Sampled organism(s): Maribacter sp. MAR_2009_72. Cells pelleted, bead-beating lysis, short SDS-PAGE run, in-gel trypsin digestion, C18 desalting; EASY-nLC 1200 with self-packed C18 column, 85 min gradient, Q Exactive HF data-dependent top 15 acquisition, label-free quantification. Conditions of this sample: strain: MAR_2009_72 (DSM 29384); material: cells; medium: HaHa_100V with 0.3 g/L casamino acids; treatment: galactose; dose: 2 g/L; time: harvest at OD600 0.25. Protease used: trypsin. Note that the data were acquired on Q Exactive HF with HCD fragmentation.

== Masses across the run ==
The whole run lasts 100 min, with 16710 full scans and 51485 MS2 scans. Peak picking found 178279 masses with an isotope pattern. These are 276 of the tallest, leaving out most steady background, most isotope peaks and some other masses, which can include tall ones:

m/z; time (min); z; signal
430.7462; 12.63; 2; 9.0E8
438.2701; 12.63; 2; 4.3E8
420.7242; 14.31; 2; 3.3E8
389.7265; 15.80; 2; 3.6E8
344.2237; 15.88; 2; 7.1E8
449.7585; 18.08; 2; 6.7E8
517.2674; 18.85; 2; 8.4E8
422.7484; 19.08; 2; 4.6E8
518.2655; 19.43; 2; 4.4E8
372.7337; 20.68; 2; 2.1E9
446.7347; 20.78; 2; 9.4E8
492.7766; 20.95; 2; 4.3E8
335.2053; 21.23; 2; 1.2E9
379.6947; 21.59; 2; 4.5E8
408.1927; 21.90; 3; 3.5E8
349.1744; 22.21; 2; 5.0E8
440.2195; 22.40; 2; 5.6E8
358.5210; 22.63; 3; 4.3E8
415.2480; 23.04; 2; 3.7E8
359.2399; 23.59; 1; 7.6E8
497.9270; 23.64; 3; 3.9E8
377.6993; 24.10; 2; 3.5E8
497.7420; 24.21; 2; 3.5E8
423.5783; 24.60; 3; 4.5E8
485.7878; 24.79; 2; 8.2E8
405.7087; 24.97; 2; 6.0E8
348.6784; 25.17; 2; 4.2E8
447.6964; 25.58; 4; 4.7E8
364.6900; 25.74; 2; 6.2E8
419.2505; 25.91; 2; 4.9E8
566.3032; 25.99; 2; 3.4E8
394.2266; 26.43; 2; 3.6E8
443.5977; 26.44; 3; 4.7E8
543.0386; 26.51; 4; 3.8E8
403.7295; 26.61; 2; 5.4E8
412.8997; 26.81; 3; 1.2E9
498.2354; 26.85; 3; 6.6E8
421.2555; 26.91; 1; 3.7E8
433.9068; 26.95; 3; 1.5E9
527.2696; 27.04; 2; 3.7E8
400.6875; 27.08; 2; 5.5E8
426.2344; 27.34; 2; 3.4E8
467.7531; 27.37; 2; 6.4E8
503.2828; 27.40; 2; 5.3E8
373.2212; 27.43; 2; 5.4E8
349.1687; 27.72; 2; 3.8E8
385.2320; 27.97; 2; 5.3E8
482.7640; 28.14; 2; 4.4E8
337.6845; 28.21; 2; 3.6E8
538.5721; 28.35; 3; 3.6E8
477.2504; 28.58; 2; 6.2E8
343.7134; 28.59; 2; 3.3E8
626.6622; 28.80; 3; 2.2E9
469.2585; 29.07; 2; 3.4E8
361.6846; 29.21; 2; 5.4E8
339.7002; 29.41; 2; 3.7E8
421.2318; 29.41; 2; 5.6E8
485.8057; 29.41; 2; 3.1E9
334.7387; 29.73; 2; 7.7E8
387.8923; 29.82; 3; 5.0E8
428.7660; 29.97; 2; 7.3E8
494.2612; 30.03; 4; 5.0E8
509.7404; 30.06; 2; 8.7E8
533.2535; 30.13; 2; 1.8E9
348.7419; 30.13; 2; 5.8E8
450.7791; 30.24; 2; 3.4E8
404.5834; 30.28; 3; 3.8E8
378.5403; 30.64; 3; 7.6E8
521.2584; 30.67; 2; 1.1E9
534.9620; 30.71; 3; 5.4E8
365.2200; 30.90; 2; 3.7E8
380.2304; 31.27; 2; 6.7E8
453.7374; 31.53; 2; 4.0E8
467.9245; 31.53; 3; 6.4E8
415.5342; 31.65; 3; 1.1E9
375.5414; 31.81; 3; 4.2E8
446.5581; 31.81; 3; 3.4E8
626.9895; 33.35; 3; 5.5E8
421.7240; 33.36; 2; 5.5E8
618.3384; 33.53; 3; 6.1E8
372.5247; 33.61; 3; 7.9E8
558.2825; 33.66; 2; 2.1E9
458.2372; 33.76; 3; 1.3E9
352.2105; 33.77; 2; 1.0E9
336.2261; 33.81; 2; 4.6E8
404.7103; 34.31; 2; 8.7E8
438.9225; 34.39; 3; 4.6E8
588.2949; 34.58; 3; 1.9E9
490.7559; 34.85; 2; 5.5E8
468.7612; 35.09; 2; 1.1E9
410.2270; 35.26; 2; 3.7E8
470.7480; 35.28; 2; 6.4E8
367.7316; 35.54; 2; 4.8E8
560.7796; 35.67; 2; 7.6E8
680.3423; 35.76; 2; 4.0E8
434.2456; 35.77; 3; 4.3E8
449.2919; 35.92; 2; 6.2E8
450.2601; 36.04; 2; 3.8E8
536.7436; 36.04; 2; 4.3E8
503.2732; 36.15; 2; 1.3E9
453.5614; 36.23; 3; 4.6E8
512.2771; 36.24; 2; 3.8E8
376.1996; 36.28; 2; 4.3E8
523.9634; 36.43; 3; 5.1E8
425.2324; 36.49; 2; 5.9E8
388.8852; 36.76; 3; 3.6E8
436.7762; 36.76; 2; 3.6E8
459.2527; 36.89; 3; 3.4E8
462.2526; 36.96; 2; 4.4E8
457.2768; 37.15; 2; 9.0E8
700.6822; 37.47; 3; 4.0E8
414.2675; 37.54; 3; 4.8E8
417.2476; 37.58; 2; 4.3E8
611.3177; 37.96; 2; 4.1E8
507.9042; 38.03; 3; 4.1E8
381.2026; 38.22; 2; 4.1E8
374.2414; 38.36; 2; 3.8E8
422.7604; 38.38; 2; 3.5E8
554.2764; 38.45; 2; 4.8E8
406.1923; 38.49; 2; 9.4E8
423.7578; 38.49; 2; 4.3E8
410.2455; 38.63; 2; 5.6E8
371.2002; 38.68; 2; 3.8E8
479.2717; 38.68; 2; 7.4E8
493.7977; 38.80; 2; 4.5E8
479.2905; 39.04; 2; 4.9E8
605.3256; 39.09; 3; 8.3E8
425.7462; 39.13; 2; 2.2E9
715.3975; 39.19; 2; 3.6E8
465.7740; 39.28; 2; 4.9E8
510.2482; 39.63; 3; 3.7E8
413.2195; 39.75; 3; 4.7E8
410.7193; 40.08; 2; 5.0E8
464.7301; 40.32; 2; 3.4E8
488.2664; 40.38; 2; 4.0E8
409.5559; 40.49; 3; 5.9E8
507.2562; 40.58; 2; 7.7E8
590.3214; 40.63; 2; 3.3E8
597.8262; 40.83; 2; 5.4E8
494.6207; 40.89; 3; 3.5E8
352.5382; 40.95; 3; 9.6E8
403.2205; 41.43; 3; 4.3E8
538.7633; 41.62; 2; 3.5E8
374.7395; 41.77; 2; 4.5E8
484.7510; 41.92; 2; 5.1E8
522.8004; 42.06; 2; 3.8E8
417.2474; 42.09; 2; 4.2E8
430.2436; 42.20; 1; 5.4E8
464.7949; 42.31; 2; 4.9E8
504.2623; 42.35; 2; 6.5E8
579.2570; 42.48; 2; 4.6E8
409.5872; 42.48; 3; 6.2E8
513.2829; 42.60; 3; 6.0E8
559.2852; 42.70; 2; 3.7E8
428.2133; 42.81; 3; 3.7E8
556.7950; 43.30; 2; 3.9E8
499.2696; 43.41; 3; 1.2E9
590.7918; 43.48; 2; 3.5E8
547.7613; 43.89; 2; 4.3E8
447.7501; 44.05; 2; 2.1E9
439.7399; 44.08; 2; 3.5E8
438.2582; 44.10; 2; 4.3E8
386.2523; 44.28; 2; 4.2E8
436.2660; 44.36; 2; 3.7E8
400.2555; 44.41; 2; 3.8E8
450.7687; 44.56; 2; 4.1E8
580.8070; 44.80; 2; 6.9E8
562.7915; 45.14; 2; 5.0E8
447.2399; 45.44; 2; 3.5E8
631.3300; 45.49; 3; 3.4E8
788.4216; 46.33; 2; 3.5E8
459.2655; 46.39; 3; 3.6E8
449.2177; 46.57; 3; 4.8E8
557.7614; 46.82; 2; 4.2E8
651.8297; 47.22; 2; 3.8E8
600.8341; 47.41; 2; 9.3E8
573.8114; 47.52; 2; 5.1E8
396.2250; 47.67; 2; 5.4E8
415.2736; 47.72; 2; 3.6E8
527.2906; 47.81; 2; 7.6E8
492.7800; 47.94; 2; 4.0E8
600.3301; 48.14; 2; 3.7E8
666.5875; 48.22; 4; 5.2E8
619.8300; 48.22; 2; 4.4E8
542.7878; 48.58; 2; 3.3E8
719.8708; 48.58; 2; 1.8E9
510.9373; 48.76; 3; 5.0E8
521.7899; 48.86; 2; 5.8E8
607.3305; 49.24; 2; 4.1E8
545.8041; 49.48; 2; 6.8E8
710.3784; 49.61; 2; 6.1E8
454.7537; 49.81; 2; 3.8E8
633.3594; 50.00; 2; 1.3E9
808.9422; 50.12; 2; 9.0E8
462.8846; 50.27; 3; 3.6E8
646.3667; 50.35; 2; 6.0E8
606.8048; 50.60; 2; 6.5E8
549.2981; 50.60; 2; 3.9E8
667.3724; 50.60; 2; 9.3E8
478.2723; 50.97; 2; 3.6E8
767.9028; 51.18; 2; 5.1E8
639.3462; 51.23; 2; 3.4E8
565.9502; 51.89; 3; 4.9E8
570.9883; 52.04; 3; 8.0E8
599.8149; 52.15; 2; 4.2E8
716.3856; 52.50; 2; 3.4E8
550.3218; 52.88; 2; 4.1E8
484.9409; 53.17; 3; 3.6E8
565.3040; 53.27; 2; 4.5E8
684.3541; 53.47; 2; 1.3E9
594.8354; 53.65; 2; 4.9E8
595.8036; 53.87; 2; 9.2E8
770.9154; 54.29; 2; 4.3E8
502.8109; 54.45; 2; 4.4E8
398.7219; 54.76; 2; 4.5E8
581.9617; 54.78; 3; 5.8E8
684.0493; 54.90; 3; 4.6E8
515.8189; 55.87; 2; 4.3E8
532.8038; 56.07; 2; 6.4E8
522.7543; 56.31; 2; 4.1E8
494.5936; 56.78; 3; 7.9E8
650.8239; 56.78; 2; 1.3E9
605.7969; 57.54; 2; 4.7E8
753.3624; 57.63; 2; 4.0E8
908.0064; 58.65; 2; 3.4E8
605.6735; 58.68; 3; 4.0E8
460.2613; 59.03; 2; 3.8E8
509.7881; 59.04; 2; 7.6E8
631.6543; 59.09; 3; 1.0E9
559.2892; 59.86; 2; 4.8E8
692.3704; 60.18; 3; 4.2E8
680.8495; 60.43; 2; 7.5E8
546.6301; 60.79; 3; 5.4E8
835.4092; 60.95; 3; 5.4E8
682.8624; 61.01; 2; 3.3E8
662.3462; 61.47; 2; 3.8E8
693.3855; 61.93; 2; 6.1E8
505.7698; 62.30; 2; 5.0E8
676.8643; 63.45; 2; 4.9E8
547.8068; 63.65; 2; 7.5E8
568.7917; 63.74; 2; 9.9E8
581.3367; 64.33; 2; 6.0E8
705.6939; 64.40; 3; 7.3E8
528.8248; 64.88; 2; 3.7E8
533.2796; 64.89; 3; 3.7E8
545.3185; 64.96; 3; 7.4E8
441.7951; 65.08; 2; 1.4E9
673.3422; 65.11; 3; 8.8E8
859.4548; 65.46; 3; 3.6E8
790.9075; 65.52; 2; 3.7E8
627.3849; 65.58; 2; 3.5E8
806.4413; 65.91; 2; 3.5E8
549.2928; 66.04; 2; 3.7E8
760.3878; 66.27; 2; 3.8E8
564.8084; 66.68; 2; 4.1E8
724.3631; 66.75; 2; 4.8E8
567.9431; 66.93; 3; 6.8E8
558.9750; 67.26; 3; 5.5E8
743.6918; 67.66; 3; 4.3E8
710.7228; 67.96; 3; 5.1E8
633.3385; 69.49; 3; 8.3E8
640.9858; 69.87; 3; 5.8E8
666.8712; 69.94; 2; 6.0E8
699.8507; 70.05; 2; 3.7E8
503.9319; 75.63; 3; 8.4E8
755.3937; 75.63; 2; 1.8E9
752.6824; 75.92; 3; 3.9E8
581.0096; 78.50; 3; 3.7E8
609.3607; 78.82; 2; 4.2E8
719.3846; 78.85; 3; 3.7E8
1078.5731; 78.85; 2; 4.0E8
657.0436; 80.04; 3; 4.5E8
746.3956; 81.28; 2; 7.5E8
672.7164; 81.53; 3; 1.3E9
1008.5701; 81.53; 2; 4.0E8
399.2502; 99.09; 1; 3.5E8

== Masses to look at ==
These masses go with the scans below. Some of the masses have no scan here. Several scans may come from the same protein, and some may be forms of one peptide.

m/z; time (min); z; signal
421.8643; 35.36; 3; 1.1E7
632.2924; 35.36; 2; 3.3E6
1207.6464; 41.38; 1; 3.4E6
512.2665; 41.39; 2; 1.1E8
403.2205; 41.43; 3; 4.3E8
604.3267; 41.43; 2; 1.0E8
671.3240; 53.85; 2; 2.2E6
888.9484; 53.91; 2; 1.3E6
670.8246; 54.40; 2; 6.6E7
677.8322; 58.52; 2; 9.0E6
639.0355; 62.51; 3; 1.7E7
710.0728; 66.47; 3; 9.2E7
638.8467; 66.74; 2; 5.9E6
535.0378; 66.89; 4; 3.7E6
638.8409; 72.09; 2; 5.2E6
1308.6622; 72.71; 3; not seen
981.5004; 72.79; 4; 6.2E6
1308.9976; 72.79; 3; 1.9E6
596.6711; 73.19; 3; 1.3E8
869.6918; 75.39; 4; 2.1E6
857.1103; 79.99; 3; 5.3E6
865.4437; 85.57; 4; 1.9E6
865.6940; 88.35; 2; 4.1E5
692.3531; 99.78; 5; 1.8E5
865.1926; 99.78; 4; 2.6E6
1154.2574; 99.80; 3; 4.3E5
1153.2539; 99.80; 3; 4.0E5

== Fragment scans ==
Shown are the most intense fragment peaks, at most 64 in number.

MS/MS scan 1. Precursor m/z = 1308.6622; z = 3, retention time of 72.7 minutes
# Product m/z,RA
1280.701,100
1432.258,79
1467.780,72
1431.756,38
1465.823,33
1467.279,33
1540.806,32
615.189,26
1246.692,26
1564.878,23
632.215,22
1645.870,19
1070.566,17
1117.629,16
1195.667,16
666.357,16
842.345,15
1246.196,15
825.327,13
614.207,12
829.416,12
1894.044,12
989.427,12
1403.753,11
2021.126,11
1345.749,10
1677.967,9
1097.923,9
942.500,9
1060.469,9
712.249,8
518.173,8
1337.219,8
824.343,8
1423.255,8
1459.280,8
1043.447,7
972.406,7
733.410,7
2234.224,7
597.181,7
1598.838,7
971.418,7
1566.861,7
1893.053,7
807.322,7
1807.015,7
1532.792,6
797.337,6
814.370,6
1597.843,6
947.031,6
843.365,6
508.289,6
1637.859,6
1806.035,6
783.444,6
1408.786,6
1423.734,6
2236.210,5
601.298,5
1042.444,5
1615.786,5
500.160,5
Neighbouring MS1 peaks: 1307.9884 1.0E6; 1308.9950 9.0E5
Ion assignments:
y4: 508.29
y6: 666.36
y7: 829.42
y8: 942.50
y10: 1070.57
y12: 1280.70
y13: 1408.79
y14: 1465.82
y14^2: 733.41
y15: 1564.88
y16: 1677.97
y18: 1806.04
y19: 1893.05
y19^2: 947.03
y20: 2021.13
y22: 2234.22
y22^2: 1117.63
y24^2: 1195.67
y25^2: 1246.20
y27^2: 1345.75
y29^2: 1431.76
y30^2: 1467.28
y31^2: 1540.81
y33^2: 1645.87
b5: 518.17
b6: 632.22
b8: 842.35
b9: 989.43
b10: 1060.47
y27-17^2: 1337.22
y29-17^2: 1423.26
b5-18: 500.16
b6-18: 614.21
b6-17: 615.19
b7-17: 712.25
b8-18: 824.34
b8-17: 825.33
b9-18: 971.42
b9-17: 972.41
b10-18: 1042.44
b10-17: 1043.45
internal-PIFAGD: 601.30
y25^2+i: 1246.69
y29^2+i: 1432.26
y30^2+i: 1467.78
y19+i: 1894.04
Peptide: TDADDNPIFAGDQATGVNVQSGAIVGKPIGALYGTSFVR picked at isotope +2
Est. probability: 99%

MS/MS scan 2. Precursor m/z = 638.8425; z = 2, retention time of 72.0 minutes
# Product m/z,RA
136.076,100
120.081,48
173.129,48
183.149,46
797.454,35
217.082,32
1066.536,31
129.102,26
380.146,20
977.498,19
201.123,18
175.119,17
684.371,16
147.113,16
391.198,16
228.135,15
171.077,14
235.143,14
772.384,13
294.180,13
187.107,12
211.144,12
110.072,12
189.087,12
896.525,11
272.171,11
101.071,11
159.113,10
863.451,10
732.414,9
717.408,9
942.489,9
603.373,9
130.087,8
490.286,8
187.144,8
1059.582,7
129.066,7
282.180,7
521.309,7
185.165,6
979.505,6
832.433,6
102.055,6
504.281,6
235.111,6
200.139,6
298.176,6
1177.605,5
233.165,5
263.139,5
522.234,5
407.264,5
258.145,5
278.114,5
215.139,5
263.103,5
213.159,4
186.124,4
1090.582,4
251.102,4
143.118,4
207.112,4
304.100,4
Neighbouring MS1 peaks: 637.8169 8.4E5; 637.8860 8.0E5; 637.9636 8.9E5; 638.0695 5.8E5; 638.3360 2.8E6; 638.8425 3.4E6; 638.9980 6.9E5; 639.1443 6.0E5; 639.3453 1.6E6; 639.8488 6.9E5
Ion assignments:
y1: 147.11
y4: 490.29
y5: 603.37
y6: 732.41
y7: 863.45
y8: 977.50
y9: 1090.58
y10: 1177.61
b2: 187.11
y1-18: 129.10
y1-17: 130.09
y2-18: 258.15
b3-18: 282.18
a2: 159.11
imm(E): 102.06
Peptide: VSINMEITIEK
Est. probability: 90%

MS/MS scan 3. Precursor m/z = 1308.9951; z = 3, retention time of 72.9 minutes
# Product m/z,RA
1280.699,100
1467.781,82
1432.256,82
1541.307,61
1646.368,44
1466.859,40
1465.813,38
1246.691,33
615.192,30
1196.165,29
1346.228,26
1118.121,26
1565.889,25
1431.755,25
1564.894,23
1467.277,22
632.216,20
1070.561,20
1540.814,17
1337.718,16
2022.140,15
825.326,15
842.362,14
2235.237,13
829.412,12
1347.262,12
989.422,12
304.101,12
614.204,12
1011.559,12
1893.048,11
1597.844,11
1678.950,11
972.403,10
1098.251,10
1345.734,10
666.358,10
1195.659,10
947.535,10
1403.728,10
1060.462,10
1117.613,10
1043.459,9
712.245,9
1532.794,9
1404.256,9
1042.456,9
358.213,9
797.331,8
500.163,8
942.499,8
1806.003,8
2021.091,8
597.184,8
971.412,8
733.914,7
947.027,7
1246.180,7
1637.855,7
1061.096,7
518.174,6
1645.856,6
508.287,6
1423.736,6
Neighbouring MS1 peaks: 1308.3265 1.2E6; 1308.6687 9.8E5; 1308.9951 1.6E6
Ion assignments:
y4: 508.29
y6: 666.36
y7: 829.41
y8: 942.50
y10: 1070.56
y12: 1280.70
y14: 1465.81
y15: 1564.89
y18: 1806.00
y19: 1893.05
y19^2: 947.03
y20: 2022.14
y20^2: 1011.56
y21^2: 1061.10
y22: 2235.24
y22^2: 1118.12
y24^2: 1196.17
y25^2: 1246.69
y27^2: 1346.23
y28^2: 1403.73
y29^2: 1432.26
y30^2: 1467.78
y31^2: 1541.31
y32^2: 1597.84
y33^2: 1646.37
b5: 518.17
b6: 632.22
b8: 842.36
b9: 989.42
b10: 1060.46
y27-17^2: 1337.72
y29-17^2: 1423.74
y31-17^2: 1532.79
y33-17^2: 1637.86
b5-18: 500.16
b6-18: 614.20
b6-17: 615.19
b7-17: 712.25
b8-17: 825.33
b9-18: 971.41
b9-17: 972.40
b10-18: 1042.46
internal-PIF: 358.21
y19^2+i: 947.54
b10-18+i: 1043.46
y15+i: 1565.89
Peptide: TDADDNPIFAGDQATGVNVQ[+0.9840]SGAIVGKPIGALYGTSFVR picked at isotope +2
Est. probability: 50%
Other possibilities: TDADDNPIFAGDQATGVN[+0.9840]VQSGAIVGKPIGALYGTSFVR picked at isotope +2 - 20%; TDADDNPIFAGDQ[+0.9840]ATGVNVQSGAIVGKPIGALYGTSFVR picked at isotope +2 - 15%; TDADDNPIFAGDQATGVNVQSGAIVGKPIGALYGTSFVR picked at isotope +3 - 5%

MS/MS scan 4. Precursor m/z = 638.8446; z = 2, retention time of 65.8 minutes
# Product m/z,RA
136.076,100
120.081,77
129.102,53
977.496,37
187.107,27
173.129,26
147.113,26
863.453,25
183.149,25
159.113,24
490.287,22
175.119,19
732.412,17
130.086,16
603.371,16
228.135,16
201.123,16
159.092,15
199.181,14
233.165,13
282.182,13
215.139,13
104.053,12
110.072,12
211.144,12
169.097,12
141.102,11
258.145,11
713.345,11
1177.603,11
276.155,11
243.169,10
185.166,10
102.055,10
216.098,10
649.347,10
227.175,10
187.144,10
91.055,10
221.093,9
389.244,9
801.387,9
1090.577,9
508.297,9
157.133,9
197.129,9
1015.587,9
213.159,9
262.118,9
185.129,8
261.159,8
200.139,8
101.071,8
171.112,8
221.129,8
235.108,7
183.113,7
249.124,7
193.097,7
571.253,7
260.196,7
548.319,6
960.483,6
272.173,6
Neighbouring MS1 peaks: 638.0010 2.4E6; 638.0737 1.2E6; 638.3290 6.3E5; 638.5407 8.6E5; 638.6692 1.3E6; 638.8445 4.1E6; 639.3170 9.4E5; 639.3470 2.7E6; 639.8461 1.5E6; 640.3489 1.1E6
Same precursor as scan 2, but 6 min earlier. Shared peaks include that scan's y1, y4, y5, y6, y7, y8, y9 and y10.
Ion assignments:
y1: 147.11
y2: 276.16
y3: 389.24
y4: 490.29
y5: 603.37
y6: 732.41
y7: 863.45
y8: 977.50
y9: 1090.58
y10: 1177.60
b2: 187.11
y1-18: 129.10
y1-17: 130.09
y2-18: 258.15
b2-18: 169.10
b3-18: 282.18
a2: 159.11
imm(E): 102.06
imm(M): 104.05
Peptide: VSINMEITIEK
Est. probability: 99%

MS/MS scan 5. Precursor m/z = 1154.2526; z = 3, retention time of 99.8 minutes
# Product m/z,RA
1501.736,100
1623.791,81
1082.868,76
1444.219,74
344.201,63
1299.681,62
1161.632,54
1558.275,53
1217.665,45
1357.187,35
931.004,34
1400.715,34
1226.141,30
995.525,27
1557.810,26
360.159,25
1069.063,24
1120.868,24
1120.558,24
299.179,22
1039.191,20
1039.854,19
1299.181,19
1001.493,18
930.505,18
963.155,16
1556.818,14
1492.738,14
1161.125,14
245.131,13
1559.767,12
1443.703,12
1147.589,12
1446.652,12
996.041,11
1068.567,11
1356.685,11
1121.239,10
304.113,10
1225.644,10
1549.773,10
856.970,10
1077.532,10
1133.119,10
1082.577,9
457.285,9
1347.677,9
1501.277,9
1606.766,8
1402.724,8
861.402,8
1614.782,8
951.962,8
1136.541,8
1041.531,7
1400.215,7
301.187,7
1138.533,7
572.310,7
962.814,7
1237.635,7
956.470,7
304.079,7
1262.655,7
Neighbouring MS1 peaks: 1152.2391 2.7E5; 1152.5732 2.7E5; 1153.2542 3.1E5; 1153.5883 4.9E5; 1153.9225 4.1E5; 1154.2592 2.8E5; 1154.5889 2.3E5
Ion assignments:
y13: 1347.68
y15: 1557.81
y17^2: 931.00
y18^2: 995.53
y19^2: 1069.06
y20^2: 1133.12
y21^2: 1161.63
y22^2: 1226.14
y23^2: 1299.68
y24^2: 1357.19
y25^2: 1400.72
y26^2: 1444.22
y27^2: 1501.74
y28^2: 1558.28
y28^3: 1039.19
y29^2: 1623.79
y29^3: 1082.87
y30^3: 1120.56
b3: 344.20
b4: 457.29
b5: 572.31
b8: 861.40
y27-18^2: 1492.74
y28-17^2: 1549.77
y29-18^2: 1614.78
precursor-18^3: 1147.59
internal-IM: 245.13
internal-MID: 360.16
Peptide: VIMIDSSDFEGKFEFRPLEPGYGLTVGN[+0.9840]ALR picked at isotope +2
Est. probability: 90%

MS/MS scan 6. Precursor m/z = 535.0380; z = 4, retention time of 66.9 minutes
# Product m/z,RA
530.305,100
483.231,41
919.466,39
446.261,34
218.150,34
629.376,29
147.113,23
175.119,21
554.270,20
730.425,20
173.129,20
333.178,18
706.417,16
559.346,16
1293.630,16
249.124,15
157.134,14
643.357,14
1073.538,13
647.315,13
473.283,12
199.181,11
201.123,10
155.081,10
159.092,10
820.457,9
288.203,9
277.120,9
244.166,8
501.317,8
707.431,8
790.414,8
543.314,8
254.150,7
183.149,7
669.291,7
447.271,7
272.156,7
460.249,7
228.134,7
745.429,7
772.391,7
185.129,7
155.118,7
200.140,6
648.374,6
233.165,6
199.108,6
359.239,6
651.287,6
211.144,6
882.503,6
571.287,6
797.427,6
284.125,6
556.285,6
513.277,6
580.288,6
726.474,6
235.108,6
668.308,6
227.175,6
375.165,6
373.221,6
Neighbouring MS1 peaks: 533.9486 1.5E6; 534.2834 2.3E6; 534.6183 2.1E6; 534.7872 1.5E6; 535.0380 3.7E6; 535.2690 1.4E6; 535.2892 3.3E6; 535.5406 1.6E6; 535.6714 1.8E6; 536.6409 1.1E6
Ion assignments:
y1: 175.12
y2: 288.20
y3: 359.24
y4: 473.28
y5: 530.31
y6: 629.38
y7: 730.43
b2: 277.12
b4: 580.29
b6: 790.41
b7: 919.47
b9: 1073.54
b11: 1293.63
b11^2: 647.32
y5-17: 513.28
y9-18: 882.50
a2: 249.12
internal-EPG: 284.13
internal-PGYG: 375.17
Peptide: FEFRPLEPGYGLTVGNALR picked at isotope +1
Est. probability: 99%

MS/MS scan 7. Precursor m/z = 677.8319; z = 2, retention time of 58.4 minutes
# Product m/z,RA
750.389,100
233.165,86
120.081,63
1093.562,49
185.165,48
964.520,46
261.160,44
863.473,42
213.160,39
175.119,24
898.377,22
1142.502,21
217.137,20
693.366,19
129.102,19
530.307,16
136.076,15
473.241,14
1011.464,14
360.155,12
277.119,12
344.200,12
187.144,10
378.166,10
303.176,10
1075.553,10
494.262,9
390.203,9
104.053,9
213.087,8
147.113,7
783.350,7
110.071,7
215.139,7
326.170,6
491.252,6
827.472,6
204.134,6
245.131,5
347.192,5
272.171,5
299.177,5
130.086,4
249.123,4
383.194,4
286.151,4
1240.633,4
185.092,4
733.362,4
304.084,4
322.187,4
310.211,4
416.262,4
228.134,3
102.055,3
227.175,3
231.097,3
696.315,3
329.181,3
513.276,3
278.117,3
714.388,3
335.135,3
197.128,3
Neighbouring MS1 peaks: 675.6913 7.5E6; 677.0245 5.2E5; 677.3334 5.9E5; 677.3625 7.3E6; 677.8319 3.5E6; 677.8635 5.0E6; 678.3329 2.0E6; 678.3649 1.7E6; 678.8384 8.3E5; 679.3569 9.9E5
Ion assignments:
y1: 147.11
y2: 204.13
y3: 347.19
y4: 494.26
y6: 696.32
y7: 783.35
y8: 898.38
y9: 1011.46
y10: 1142.50
b2: 213.16
b3: 344.20
y1-18: 129.10
y1-17: 130.09
y3-18: 329.18
a2: 185.17
internal-MID: 360.16
internal-IMID: 473.24
imm(M): 104.05
imm(F): 120.08
Peptide: VIMIDSSDFE[+14.0157]GK
Est. probability: 90%

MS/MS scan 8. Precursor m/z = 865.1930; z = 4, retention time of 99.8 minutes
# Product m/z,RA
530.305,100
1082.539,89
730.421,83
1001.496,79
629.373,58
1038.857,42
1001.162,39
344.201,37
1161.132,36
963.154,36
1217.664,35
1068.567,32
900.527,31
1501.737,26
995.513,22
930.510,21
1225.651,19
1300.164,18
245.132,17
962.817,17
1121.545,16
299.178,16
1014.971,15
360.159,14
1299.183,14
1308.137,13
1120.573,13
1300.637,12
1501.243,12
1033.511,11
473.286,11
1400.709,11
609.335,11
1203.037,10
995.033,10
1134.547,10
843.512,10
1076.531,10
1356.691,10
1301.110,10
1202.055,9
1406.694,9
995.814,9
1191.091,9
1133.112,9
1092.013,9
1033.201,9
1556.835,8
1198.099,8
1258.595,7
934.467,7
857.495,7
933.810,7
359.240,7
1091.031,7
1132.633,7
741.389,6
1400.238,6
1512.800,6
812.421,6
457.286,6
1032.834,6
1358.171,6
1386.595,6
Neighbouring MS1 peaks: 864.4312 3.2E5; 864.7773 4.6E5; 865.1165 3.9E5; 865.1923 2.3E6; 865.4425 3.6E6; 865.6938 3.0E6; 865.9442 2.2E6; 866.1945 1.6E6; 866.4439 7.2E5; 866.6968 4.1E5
Ion assignments:
y3: 359.24
y4: 473.29
y5: 530.31
y6: 629.37
y7: 730.42
y8: 843.51
y9: 900.53
y12: 1217.66
y12^2: 609.34
y15: 1556.84
y17^2: 930.51
y18^2: 995.03
y19^2: 1068.57
y21^2: 1161.13
y22^2: 1225.65
y23^2: 1299.18
y24^2: 1356.69
y25^3: 933.81
y26^3: 962.82
y27^2: 1501.24
y27^3: 1001.16
y28^3: 1038.86
y29^3: 1082.54
b3: 344.20
b4: 457.29
b21^2: 1198.10
b23^2: 1308.14
b25-17^2: 1406.69
internal-IM: 245.13
internal-MID: 360.16
y26^3+i: 963.15
y27^3+i: 1001.50
y27^2+i: 1501.74
Peptide: VIMIDSSDFEGKFEFRPLEPGYGLTVGNALR
Est. probability: 99%

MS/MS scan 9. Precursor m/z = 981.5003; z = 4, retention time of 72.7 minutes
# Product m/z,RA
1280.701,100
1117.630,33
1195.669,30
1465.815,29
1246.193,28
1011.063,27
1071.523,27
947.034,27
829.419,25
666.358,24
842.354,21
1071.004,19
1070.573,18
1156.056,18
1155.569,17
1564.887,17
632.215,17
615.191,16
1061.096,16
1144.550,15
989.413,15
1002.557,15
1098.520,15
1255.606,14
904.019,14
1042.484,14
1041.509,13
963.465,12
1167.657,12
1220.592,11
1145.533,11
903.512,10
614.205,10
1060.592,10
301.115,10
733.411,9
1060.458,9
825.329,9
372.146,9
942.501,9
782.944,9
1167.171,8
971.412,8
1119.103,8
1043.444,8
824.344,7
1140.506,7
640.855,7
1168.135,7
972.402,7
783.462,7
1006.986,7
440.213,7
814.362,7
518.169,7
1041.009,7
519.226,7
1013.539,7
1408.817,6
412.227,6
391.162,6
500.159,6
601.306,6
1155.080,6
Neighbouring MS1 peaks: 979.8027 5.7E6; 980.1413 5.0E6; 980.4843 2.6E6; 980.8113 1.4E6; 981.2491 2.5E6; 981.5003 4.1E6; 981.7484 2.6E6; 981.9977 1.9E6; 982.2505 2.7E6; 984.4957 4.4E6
Ion assignments:
y6: 666.36
y7: 829.42
y8: 942.50
y9: 1013.54
y10: 1070.57
y12: 1280.70
y12^2: 640.86
y13: 1408.82
y14: 1465.82
y14^2: 733.41
y15: 1564.89
y15^2: 782.94
y18^2: 903.51
y19^2: 947.03
y20^2: 1011.06
y21^2: 1060.59
y22^2: 1117.63
y23^2: 1167.17
y24^2: 1195.67
y25^2: 1246.19
b5: 518.17
b6: 632.22
b8: 842.35
b9: 989.41
b10: 1060.46
y20-17^2: 1002.56
b5-18: 500.16
b6-18: 614.21
b6-17: 615.19
b8-18: 824.34
b8-17: 825.33
b9-18: 971.41
b9-17: 972.40
b10-17: 1043.44
a8: 814.36
internal-GDQ: 301.12
internal-FAGD: 391.16
internal-DNPI: 440.21
y18^2+i: 904.02
y21^2+i: 1061.10
Peptide: TDADDNPIFAGDQATGVNVQSGAIVGKPIGALYGTSFVR picked at isotope +1
Est. probability: 98%

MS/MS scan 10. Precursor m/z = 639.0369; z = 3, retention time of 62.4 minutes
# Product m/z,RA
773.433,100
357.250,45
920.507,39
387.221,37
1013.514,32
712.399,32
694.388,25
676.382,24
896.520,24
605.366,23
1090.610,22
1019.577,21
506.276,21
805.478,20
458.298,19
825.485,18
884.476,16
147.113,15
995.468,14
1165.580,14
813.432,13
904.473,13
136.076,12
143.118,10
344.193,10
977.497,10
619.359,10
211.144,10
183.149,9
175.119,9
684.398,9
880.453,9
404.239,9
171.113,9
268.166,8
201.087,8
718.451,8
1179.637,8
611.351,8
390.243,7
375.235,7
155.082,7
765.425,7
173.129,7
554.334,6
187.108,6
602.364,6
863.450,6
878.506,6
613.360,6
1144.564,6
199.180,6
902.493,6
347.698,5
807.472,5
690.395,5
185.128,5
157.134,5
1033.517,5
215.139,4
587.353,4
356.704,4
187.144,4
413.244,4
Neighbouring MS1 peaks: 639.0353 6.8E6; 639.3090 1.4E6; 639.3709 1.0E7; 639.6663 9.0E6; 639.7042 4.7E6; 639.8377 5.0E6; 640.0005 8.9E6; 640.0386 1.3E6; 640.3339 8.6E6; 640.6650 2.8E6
Ion assignments:
y1: 147.11
y3: 357.25
y4: 458.30
y5: 605.37
y6: 718.45
y7: 805.48
y8: 920.51
y9: 1019.58
y10: 1090.61
b4: 344.19
b6: 554.33
b7: 611.35
b8: 712.40
b8^2: 356.70
b9: 825.49
b9^2: 413.24
b10: 896.52
y5-18: 587.35
y8-18: 902.49
b8-18: 694.39
b8-18^2: 347.70
b9-18: 807.47
b9-18^2: 404.24
b10-18: 878.51
b13-18: 1179.64
internal-IA-28: 157.13
internal-PL-28: 183.15
internal-IA: 185.13
internal-TI-28: 187.14
internal-PL: 211.14
internal-TI: 215.14
internal-PLG: 268.17
Peptide: KSGAPLGTIAVDSIFTPIK
Est. probability: 50%
Other possibilities: KSGAPIGTIAVDSIFTPIK - 50%
Probable co-eluting peptide: IGLDDYVNTIR/2 at m/z 639.84, with b2 171.11, y1 175.12, y5 602.36, y6 765.43, y7 880.45, y10 1165.58

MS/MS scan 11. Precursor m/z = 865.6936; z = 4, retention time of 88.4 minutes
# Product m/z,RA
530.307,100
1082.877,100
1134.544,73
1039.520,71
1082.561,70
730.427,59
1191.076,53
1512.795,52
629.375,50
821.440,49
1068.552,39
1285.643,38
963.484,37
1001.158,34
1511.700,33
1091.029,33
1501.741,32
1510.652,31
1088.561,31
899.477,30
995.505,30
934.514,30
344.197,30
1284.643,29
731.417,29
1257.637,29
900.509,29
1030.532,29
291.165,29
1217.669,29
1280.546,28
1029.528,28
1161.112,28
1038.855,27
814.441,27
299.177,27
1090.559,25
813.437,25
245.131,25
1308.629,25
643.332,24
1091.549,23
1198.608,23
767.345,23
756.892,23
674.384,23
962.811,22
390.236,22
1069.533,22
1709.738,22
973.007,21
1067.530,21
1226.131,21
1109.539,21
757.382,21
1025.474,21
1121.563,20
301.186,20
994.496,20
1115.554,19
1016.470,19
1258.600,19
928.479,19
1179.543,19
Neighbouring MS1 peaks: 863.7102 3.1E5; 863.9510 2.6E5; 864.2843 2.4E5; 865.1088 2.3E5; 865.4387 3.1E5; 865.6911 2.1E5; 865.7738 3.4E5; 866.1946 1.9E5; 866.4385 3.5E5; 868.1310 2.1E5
Ion assignments:
y5: 530.31
y6: 629.38
y7: 730.43
y9: 900.51
y12: 1217.67
y19^2: 1068.55
y21^2: 1161.11
y26^3: 962.81
y27^3: 1001.16
y28^3: 1038.86
b3: 344.20
Peptide: VIMIDSSDFEGKFEFRPLEPGYGLTVGNALR picked at isotope +2
Est. probability: 90%

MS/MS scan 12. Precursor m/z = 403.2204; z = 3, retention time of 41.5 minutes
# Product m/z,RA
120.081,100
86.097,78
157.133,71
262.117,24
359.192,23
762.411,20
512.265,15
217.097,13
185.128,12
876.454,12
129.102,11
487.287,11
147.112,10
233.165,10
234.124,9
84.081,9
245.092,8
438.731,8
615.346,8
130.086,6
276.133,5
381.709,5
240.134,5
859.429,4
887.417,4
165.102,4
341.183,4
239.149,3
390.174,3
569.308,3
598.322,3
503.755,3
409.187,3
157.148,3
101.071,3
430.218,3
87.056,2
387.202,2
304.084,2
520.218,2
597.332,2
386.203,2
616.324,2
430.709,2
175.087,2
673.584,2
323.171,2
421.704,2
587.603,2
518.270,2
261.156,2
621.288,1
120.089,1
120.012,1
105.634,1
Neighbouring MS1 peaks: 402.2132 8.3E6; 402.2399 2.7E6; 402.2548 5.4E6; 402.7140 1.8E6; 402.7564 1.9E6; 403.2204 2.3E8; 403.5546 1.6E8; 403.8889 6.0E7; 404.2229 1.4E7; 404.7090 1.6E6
Ion assignments:
y1: 147.11
y3: 359.19
y4: 487.29
y5: 615.35
y6: 762.41
y6^2: 381.71
y7: 876.45
y7^2: 438.73
y8^2: 512.27
b2: 185.13
y1-18: 129.10
y1-17: 130.09
y3-18: 341.18
y5-18: 597.33
y5-17: 598.32
y7-17: 859.43
y7-17^2: 430.22
y8-17^2: 503.76
a2: 157.13
internal-FN-28: 234.12
internal-FN: 262.12
internal-FQ: 276.13
internal-NFQ: 390.17
internal-FNF: 409.19
internal-NFQK: 518.27
imm(K-17): 84.08
imm(L/I): 86.10
imm(N): 87.06
imm(Q): 101.07
imm(F): 120.08
Peptide: ALFNFQKPDK
Est. probability: 99%

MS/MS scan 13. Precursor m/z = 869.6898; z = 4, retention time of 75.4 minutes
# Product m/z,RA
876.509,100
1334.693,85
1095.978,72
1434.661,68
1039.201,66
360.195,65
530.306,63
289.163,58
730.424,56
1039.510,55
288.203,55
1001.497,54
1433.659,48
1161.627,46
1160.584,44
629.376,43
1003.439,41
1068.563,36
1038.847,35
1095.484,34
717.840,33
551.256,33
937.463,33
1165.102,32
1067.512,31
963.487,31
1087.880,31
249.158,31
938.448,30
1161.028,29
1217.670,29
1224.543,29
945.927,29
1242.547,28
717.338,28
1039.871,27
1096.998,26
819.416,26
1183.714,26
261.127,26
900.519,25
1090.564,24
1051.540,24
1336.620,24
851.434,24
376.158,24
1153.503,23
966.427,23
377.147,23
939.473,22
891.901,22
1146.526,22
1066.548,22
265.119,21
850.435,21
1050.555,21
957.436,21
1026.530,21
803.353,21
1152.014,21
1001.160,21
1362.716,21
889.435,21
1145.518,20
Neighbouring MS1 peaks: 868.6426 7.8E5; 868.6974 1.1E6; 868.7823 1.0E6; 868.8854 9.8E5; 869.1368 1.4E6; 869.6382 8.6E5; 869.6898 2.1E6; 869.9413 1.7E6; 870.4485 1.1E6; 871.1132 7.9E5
Ion assignments:
y2: 288.20
y5: 530.31
y6: 629.38
y7: 730.42
y9: 900.52
y12: 1217.67
y19^2: 1068.56
y28^3: 1038.85
y29^3: 1087.88
b3: 360.20
b10: 1153.50
b27^3: 1001.16
b11-64: 1146.53
b27^3+i: 1001.50
Peptide: VIM[+15.9949]IDSSDFEGKFEFRPLEPGYGLTVGNALR picked at isotope +2
Est. probability: 90%

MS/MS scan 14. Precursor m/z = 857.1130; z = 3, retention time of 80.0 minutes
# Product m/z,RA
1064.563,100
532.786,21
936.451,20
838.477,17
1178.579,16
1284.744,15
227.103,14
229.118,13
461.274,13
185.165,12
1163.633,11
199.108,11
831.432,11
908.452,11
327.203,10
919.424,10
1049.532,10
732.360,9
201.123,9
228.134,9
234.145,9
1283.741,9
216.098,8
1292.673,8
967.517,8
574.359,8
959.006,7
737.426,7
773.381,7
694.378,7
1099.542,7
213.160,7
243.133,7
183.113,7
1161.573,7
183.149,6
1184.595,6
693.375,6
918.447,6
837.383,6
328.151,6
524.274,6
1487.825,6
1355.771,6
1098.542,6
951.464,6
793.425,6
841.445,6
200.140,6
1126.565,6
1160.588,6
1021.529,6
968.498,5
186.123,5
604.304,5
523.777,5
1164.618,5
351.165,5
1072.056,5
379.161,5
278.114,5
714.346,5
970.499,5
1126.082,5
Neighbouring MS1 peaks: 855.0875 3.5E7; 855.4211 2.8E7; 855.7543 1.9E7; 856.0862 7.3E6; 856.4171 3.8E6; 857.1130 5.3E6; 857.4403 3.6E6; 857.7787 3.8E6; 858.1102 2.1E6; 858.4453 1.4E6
Ion assignments:
y2: 234.15
y5: 461.27
y6: 574.36
y7: 737.43
y8: 838.48
y9: 967.52
y10: 1064.56
y10^2: 532.79
y11: 1163.63
y12: 1292.67
b2: 213.16
b3: 327.20
b7: 773.38
b8: 936.45
b9: 1049.53
b10: 1178.58
y10-18^2: 523.78
y10-17^2: 524.27
b8-18: 918.45
b8-17: 919.42
a2: 185.17
a8: 908.45
internal-LS-18: 183.11
internal-PE-28: 199.11
internal-NL-28: 200.14
internal-LS: 201.12
internal-PE: 227.10
internal-NL: 228.13
internal-EV: 229.12
internal-IE: 243.13
internal-PET: 328.15
Peptide: LVNLSDMYIEVEVPETYLGAVSK
Est. probability: 99%

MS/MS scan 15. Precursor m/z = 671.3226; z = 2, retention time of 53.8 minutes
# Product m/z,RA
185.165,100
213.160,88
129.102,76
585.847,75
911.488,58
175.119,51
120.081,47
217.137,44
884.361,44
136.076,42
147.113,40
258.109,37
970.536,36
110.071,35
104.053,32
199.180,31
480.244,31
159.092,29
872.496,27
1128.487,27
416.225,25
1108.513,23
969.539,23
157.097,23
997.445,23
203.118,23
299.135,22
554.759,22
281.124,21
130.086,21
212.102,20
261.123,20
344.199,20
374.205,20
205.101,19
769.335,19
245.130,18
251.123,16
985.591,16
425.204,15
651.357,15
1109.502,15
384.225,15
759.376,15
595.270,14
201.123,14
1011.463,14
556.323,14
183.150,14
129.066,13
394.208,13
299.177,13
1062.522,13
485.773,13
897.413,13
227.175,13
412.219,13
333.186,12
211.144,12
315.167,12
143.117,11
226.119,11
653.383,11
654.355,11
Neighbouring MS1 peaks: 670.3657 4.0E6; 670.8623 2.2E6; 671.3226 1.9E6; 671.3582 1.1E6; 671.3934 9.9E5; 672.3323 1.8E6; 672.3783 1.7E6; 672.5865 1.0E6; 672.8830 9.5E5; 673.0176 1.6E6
Ion assignments:
y1: 147.11
y4: 480.24
y5: 595.27
y7: 769.34
y8: 884.36
y9: 997.45
y10: 1128.49
b2: 213.16
b3: 344.20
y1-18: 129.10
y1-17: 130.09
y3-18: 315.17
a2: 185.17
imm(M): 104.05
imm(F): 120.08
Peptide: VIMIDSSDFEGK picked at isotope +1
Est. probability: 99%

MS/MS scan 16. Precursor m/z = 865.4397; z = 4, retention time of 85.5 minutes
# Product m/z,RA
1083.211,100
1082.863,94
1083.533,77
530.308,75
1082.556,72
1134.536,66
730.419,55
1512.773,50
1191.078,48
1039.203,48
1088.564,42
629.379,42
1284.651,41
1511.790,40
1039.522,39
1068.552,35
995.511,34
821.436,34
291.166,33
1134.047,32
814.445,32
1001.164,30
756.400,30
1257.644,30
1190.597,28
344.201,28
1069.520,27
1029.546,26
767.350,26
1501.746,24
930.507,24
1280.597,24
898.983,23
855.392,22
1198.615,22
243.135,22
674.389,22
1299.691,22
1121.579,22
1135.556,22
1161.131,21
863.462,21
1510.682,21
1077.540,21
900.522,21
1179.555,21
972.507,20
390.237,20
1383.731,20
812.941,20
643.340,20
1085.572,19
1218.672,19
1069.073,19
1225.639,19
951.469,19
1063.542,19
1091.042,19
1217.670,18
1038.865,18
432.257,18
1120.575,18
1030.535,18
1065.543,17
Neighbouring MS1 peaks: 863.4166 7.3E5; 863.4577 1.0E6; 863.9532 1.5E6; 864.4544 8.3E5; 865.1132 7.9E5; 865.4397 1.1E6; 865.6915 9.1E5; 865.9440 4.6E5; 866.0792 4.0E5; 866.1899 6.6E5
Ion assignments:
y5: 530.31
y6: 629.38
y7: 730.42
y9: 900.52
y12: 1217.67
y17^2: 930.51
y19^2: 1068.55
y21^2: 1161.13
y22^2: 1225.64
y27^3: 1001.16
y28^3: 1038.87
y29^3: 1082.56
b3: 344.20
b16^2: 951.47
y28^3+i: 1039.20
y12+i: 1218.67
Peptide: VIMIDSSDFEGKFEFRPLEPGYGLTVGNALR picked at isotope +1
Est. probability: 35%

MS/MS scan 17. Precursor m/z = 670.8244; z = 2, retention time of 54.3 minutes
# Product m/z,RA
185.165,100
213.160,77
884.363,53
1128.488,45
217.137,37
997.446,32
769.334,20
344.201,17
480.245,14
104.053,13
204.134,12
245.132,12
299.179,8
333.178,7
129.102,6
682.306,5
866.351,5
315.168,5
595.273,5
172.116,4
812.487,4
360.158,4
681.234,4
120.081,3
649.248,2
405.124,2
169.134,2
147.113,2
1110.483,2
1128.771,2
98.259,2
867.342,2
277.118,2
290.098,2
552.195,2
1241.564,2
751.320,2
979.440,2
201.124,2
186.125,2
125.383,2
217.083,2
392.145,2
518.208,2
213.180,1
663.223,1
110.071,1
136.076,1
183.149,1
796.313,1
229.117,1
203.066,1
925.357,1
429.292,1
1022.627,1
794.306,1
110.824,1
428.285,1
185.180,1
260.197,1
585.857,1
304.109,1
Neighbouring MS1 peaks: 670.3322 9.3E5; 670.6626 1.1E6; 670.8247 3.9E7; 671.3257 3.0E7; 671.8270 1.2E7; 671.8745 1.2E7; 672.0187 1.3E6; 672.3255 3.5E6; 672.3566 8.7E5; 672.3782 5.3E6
Against scan 7, this peptide measures about 14.02 Da lighter. Recurring here: scan 7's b2, b3, y1 and y2. Moved by the same mass: that scan's y3 to 333.18, y4 to 480.25, y6 to 682.31, y7 to 769.33, y8 to 884.36.
Ion assignments:
y1: 147.11
y2: 204.13
y3: 333.18
y4: 480.25
y5: 595.27
y6: 682.31
y7: 769.33
y8: 884.36
y9: 997.45
y10: 1128.49
y11: 1241.56
b2: 213.16
b3: 344.20
y1-18: 129.10
y2-18: 186.13
y3-18: 315.17
y7-18: 751.32
y8-18: 866.35
y8-17: 867.34
y9-18: 979.44
y10-18: 1110.48
a2: 185.17
internal-ID-28: 201.12
internal-DS: 203.07
internal-IM-28: 217.14
internal-ID: 229.12
internal-IM: 245.13
internal-FE: 277.12
internal-DSS: 290.10
internal-MID: 360.16
internal-DFE: 392.15
internal-DSSD: 405.12
imm(M): 104.05
imm(F): 120.08
Peptide: VIMIDSSDFEGK
Est. probability: 99%

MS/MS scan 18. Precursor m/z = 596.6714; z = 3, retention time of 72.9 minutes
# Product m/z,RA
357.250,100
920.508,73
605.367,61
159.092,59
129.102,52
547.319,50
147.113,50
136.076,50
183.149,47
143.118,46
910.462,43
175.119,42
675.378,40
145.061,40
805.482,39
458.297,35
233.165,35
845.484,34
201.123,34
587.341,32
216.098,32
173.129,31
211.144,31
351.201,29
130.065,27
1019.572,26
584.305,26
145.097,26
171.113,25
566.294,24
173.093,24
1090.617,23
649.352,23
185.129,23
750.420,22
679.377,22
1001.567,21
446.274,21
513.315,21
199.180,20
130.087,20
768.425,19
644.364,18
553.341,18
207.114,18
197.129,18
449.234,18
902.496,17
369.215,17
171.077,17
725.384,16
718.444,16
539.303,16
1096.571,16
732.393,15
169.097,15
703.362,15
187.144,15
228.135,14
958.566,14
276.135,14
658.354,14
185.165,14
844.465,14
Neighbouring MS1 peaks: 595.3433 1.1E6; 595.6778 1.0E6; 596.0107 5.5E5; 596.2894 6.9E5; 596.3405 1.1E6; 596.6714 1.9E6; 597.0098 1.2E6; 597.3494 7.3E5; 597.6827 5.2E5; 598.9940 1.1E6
Ion assignments:
y1: 147.11
y3: 357.25
y4: 458.30
y5: 605.37
y6: 718.44
y7: 805.48
y8: 920.51
y9: 1019.57
y10: 1090.62
b2: 145.06
b3: 216.10
b7: 584.31
b9: 768.43
y1-18: 129.10
y1-17: 130.09
y8-18: 902.50
y9-18: 1001.57
y12-17^2: 644.36
b7-18: 566.29
b8-18: 679.38
b9-18: 750.42
internal-PLGT: 369.22
Peptide: SGAPLGTIAVDSIFTPIK picked at isotope +1
Est. probability: 50%
Other possibilities: SGAPIGTIAVDSIFTPIK picked at isotope +1 - 50%

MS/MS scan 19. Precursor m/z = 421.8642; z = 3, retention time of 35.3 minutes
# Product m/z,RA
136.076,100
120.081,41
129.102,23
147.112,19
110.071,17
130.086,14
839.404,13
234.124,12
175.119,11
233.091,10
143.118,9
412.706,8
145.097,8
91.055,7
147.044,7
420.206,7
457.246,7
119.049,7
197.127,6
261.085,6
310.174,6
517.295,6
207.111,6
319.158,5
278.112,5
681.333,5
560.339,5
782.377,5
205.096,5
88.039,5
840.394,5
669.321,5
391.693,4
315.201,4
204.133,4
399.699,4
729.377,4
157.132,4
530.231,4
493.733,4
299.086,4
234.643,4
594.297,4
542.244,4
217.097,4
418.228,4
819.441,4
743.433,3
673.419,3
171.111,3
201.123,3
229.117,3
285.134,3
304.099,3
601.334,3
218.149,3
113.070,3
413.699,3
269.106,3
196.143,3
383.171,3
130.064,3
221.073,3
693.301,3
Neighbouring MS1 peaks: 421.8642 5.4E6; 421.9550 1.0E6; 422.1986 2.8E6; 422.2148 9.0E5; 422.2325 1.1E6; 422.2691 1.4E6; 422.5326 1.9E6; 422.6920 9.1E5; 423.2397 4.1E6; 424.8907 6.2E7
Ion assignments:
y1: 147.11
y2: 310.17
y3: 457.25
y4: 594.30
y5: 681.33
y6: 782.38
y6^2: 391.69
y7: 839.40
y7^2: 420.21
y8^2: 493.73
b2: 278.11
y1-18: 129.10
y1-17: 130.09
y9-17^2: 542.24
b2-17: 261.09
internal-FG: 205.10
internal-HF: 285.13
imm(H): 110.07
imm(F): 120.08
imm(Y): 136.08
Peptide: YNFGTSHFYK
Est. probability: 99%

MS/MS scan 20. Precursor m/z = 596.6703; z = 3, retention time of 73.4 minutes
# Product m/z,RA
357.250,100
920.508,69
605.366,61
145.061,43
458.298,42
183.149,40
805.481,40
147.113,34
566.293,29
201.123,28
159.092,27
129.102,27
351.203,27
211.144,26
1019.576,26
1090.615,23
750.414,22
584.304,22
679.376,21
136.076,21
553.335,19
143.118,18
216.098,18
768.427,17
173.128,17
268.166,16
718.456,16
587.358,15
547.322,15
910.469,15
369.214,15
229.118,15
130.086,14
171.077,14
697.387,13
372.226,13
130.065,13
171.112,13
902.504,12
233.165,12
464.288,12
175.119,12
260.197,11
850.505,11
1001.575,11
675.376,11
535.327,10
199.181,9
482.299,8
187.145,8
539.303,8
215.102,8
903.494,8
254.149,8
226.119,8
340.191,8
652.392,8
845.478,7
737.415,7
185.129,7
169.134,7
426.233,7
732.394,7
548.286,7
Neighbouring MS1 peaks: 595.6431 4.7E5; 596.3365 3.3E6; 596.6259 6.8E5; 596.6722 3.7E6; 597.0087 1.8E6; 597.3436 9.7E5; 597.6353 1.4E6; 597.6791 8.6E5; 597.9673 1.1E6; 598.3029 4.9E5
Ion assignments:
y1: 147.11
y2: 260.20
y3: 357.25
y4: 458.30
y5: 605.37
y6: 718.46
y7: 805.48
y8: 920.51
y9: 1019.58
y10: 1090.62
b2: 145.06
b3: 216.10
b5: 426.23
b7: 584.30
b8: 697.39
b9: 768.43
y1-18: 129.10
y1-17: 130.09
y5-18: 587.36
y8-18: 902.50
y9-18: 1001.58
b7-18: 566.29
b8-18: 679.38
b9-18: 750.41
internal-LG-28: 143.12
internal-LG: 171.11
internal-SI-28: 173.13
internal-PL-28: 183.15
internal-IA: 185.13
internal-SI: 201.12
internal-PL: 211.14
internal-VD: 215.10
internal-GAP: 226.12
internal-PLG: 268.17
internal-PLGT: 369.21
internal-PLGTI: 482.30
internal-PLGTIA: 553.34
Peptide: SGAPLGTIAVDSIFTPIK picked at isotope +1
Est. probability: 50%
Other possibilities: SGAPIGTIAVDSIFTPIK picked at isotope +1 - 50%

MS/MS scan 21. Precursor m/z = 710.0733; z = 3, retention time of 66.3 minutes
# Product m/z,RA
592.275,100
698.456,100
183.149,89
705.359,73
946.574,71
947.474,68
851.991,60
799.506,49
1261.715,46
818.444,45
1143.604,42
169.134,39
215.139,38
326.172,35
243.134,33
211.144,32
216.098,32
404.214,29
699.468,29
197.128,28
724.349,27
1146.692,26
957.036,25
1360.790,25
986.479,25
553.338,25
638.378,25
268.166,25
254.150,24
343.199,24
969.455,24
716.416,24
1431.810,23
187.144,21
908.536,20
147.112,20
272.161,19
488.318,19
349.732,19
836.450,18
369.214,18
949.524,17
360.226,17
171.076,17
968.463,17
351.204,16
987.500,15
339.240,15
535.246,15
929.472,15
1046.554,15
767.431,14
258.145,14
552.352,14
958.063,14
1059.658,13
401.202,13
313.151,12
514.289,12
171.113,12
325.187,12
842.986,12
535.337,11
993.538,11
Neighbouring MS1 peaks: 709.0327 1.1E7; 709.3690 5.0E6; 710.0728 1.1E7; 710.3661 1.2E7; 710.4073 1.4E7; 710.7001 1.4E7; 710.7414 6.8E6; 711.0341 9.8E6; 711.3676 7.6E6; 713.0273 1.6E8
Ion assignments:
y1: 147.11
y3: 360.23
y4: 488.32
y6: 698.46
y6^2: 349.73
y7: 799.51
y8: 946.57
y9: 1059.66
y10: 1146.69
y11: 1261.72
y12: 1360.79
y13: 1431.81
y13^2: 716.42
y16^2: 851.99
y17^2: 908.54
y18^3: 638.38
b3: 216.10
b4: 313.15
y3-17: 343.20
y16-18^2: 842.99
internal-LGT-18: 254.15
internal-PLG: 268.17
internal-LGT: 272.16
internal-PIK: 339.24
internal-PLGT: 369.21
internal-PIKNV: 552.35
internal-PLGTIA: 553.34
Peptide: SGAPLGTIAVDSIFTPIKNVK
Est. probability: 50%
Other possibilities: SGAPIGTIAVDSIFTPIKNVK - 50%

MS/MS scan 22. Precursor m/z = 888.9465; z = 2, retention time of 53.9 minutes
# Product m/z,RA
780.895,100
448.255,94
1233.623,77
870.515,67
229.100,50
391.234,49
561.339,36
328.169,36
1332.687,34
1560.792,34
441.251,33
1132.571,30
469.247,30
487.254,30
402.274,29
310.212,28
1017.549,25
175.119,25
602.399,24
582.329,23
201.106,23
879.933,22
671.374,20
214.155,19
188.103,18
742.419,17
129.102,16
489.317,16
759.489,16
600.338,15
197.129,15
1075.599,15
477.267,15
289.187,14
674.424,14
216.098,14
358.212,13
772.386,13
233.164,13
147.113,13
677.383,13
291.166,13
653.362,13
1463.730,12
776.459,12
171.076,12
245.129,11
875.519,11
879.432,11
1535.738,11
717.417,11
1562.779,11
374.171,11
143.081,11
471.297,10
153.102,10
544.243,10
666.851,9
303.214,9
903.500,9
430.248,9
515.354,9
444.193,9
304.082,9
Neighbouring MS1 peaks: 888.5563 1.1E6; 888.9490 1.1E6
Ion assignments:
y1: 147.11
y3: 291.17
y5: 477.27
y7: 677.38
y9: 875.52
y11: 1075.60
y15: 1535.74
y1-18: 129.10
a2: 214.16
precursor-18^2: 879.93
Peptide: QIEDSEAEVVSISVSGK
Est. probability: 90%

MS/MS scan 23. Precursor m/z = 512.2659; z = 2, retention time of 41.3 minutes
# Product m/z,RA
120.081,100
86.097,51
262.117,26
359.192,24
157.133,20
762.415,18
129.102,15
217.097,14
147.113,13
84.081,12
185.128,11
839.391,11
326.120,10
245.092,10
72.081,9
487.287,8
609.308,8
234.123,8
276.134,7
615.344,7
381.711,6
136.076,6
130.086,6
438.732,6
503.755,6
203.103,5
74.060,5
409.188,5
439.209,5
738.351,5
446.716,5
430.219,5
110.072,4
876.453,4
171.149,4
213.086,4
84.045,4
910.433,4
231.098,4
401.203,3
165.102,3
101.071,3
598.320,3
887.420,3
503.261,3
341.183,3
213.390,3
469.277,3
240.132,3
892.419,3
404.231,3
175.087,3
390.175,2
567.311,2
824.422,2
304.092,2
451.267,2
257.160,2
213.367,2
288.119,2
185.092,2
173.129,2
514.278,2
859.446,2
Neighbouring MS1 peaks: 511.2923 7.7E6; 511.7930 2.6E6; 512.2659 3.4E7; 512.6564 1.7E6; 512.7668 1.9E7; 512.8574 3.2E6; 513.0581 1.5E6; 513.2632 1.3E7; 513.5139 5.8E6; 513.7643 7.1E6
Against scan 12, the neutral mass is about 184.12 Da lighter. Recurring here: scan 12's y1, y3, y4, y5, y6, y6^2, y7 and y7^2.
Ion assignments:
y1: 147.11
y3: 359.19
y4: 487.29
y5: 615.34
y6: 762.42
y6^2: 381.71
y7: 876.45
y7^2: 438.73
b2: 262.12
b3: 409.19
b7^2: 439.21
y1-18: 129.10
y1-17: 130.09
y3-18: 341.18
y4-18: 469.28
y5-17: 598.32
y7-17^2: 430.22
b2-17: 245.09
a2: 234.12
precursor-18^2: 503.26
precursor-17^2: 503.76
internal-PD-28: 185.09
internal-PD: 213.09
internal-QK: 257.16
internal-FQ: 276.13
internal-NFQ: 390.18
internal-FQK: 404.23
imm(Q-17): 84.05
imm(K-17): 84.08
imm(Q): 101.07
imm(F): 120.08
Peptide: FNFQKPDK
Est. probability: 99%

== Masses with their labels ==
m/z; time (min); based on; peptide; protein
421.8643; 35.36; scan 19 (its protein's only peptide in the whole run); YNFGTSHFYK; CarboxypepD_reg-like domain-containing protein (A0A1H4KYL4) (rests on one peptide)
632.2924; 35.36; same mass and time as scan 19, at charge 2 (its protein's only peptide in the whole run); YNFGTSHFYK; CarboxypepD_reg-like domain-containing protein (A0A1H4KYL4) (rests on one peptide)
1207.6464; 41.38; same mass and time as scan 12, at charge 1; ALFNFQKPDK; rpoA
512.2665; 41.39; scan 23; FNFQKPDK; rpoA
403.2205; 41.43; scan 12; ALFNFQKPDK; rpoA
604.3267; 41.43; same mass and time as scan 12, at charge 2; ALFNFQKPDK; rpoA
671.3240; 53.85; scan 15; VIMIDSSDFEGK picked at isotope +1; rpoA
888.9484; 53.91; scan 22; QIEDSEAEVVSISVSGK; rpoA
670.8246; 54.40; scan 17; VIMIDSSDFEGK; rpoA
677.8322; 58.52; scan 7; VIMIDSSDFE[+14.0157]GK; rpoA
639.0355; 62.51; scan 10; KSGAPLGTIAVDSIFTPIK (I or L uncertain); rpoA
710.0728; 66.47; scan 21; SGAPLGTIAVDSIFTPIKNVK (I or L uncertain); rpoA
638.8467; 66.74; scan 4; VSINMEITIEK; rpoA
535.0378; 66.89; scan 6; FEFRPLEPGYGLTVGNALR picked at isotope +1; rpoA
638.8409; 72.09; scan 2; VSINMEITIEK; rpoA
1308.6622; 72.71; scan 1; TDADDNPIFAGDQATGVNVQSGAIVGKPIGALYGTSFVR picked at isotope +2; -
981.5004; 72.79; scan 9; TDADDNPIFAGDQATGVNVQSGAIVGKPIGALYGTSFVR picked at isotope +1; -
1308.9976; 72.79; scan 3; TDADDNPIFAGDQATGVNVQ[+0.9840]SGAIVGKPIGALYGTSFVR picked at isotope +2 (uncertain); -
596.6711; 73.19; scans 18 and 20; SGAPLGTIAVDSIFTPIK picked at isotope +1 (I or L uncertain); rpoA
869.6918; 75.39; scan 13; VIM[+15.9949]IDSSDFEGKFEFRPLEPGYGLTVGNALR picked at isotope +2; rpoA
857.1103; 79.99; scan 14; LVNLSDMYIEVEVPETYLGAVSK; -
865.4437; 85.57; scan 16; VIMIDSSDFEGKFEFRPLEPGYGLTVGNALR picked at isotope +1 (only a guess); rpoA, if the peptide is right
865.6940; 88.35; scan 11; VIMIDSSDFEGKFEFRPLEPGYGLTVGNALR picked at isotope +2; rpoA
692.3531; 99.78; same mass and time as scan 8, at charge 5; VIMIDSSDFEGKFEFRPLEPGYGLTVGNALR; rpoA
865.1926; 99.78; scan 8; VIMIDSSDFEGKFEFRPLEPGYGLTVGNALR; rpoA
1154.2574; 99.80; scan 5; VIMIDSSDFEGKFEFRPLEPGYGLTVGN[+0.9840]ALR picked at isotope +2; rpoA
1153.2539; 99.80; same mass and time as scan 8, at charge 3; VIMIDSSDFEGKFEFRPLEPGYGLTVGNALR; rpoA

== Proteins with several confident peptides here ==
- Scans 2, 4, 5, 6, 7, 8, 10, 11, 12, 13, 15, 17, 18, 20, 21, 22 and 23: 10 peptides of DNA-directed RNA polymerase subunit alpha (rpoA, A0A1H4NC79, Maribacter dokdonensis). These scans cover residues 2-42, 91-107, 138-148 and 160-181 of its 330 residues. Scan 16 may belong here too.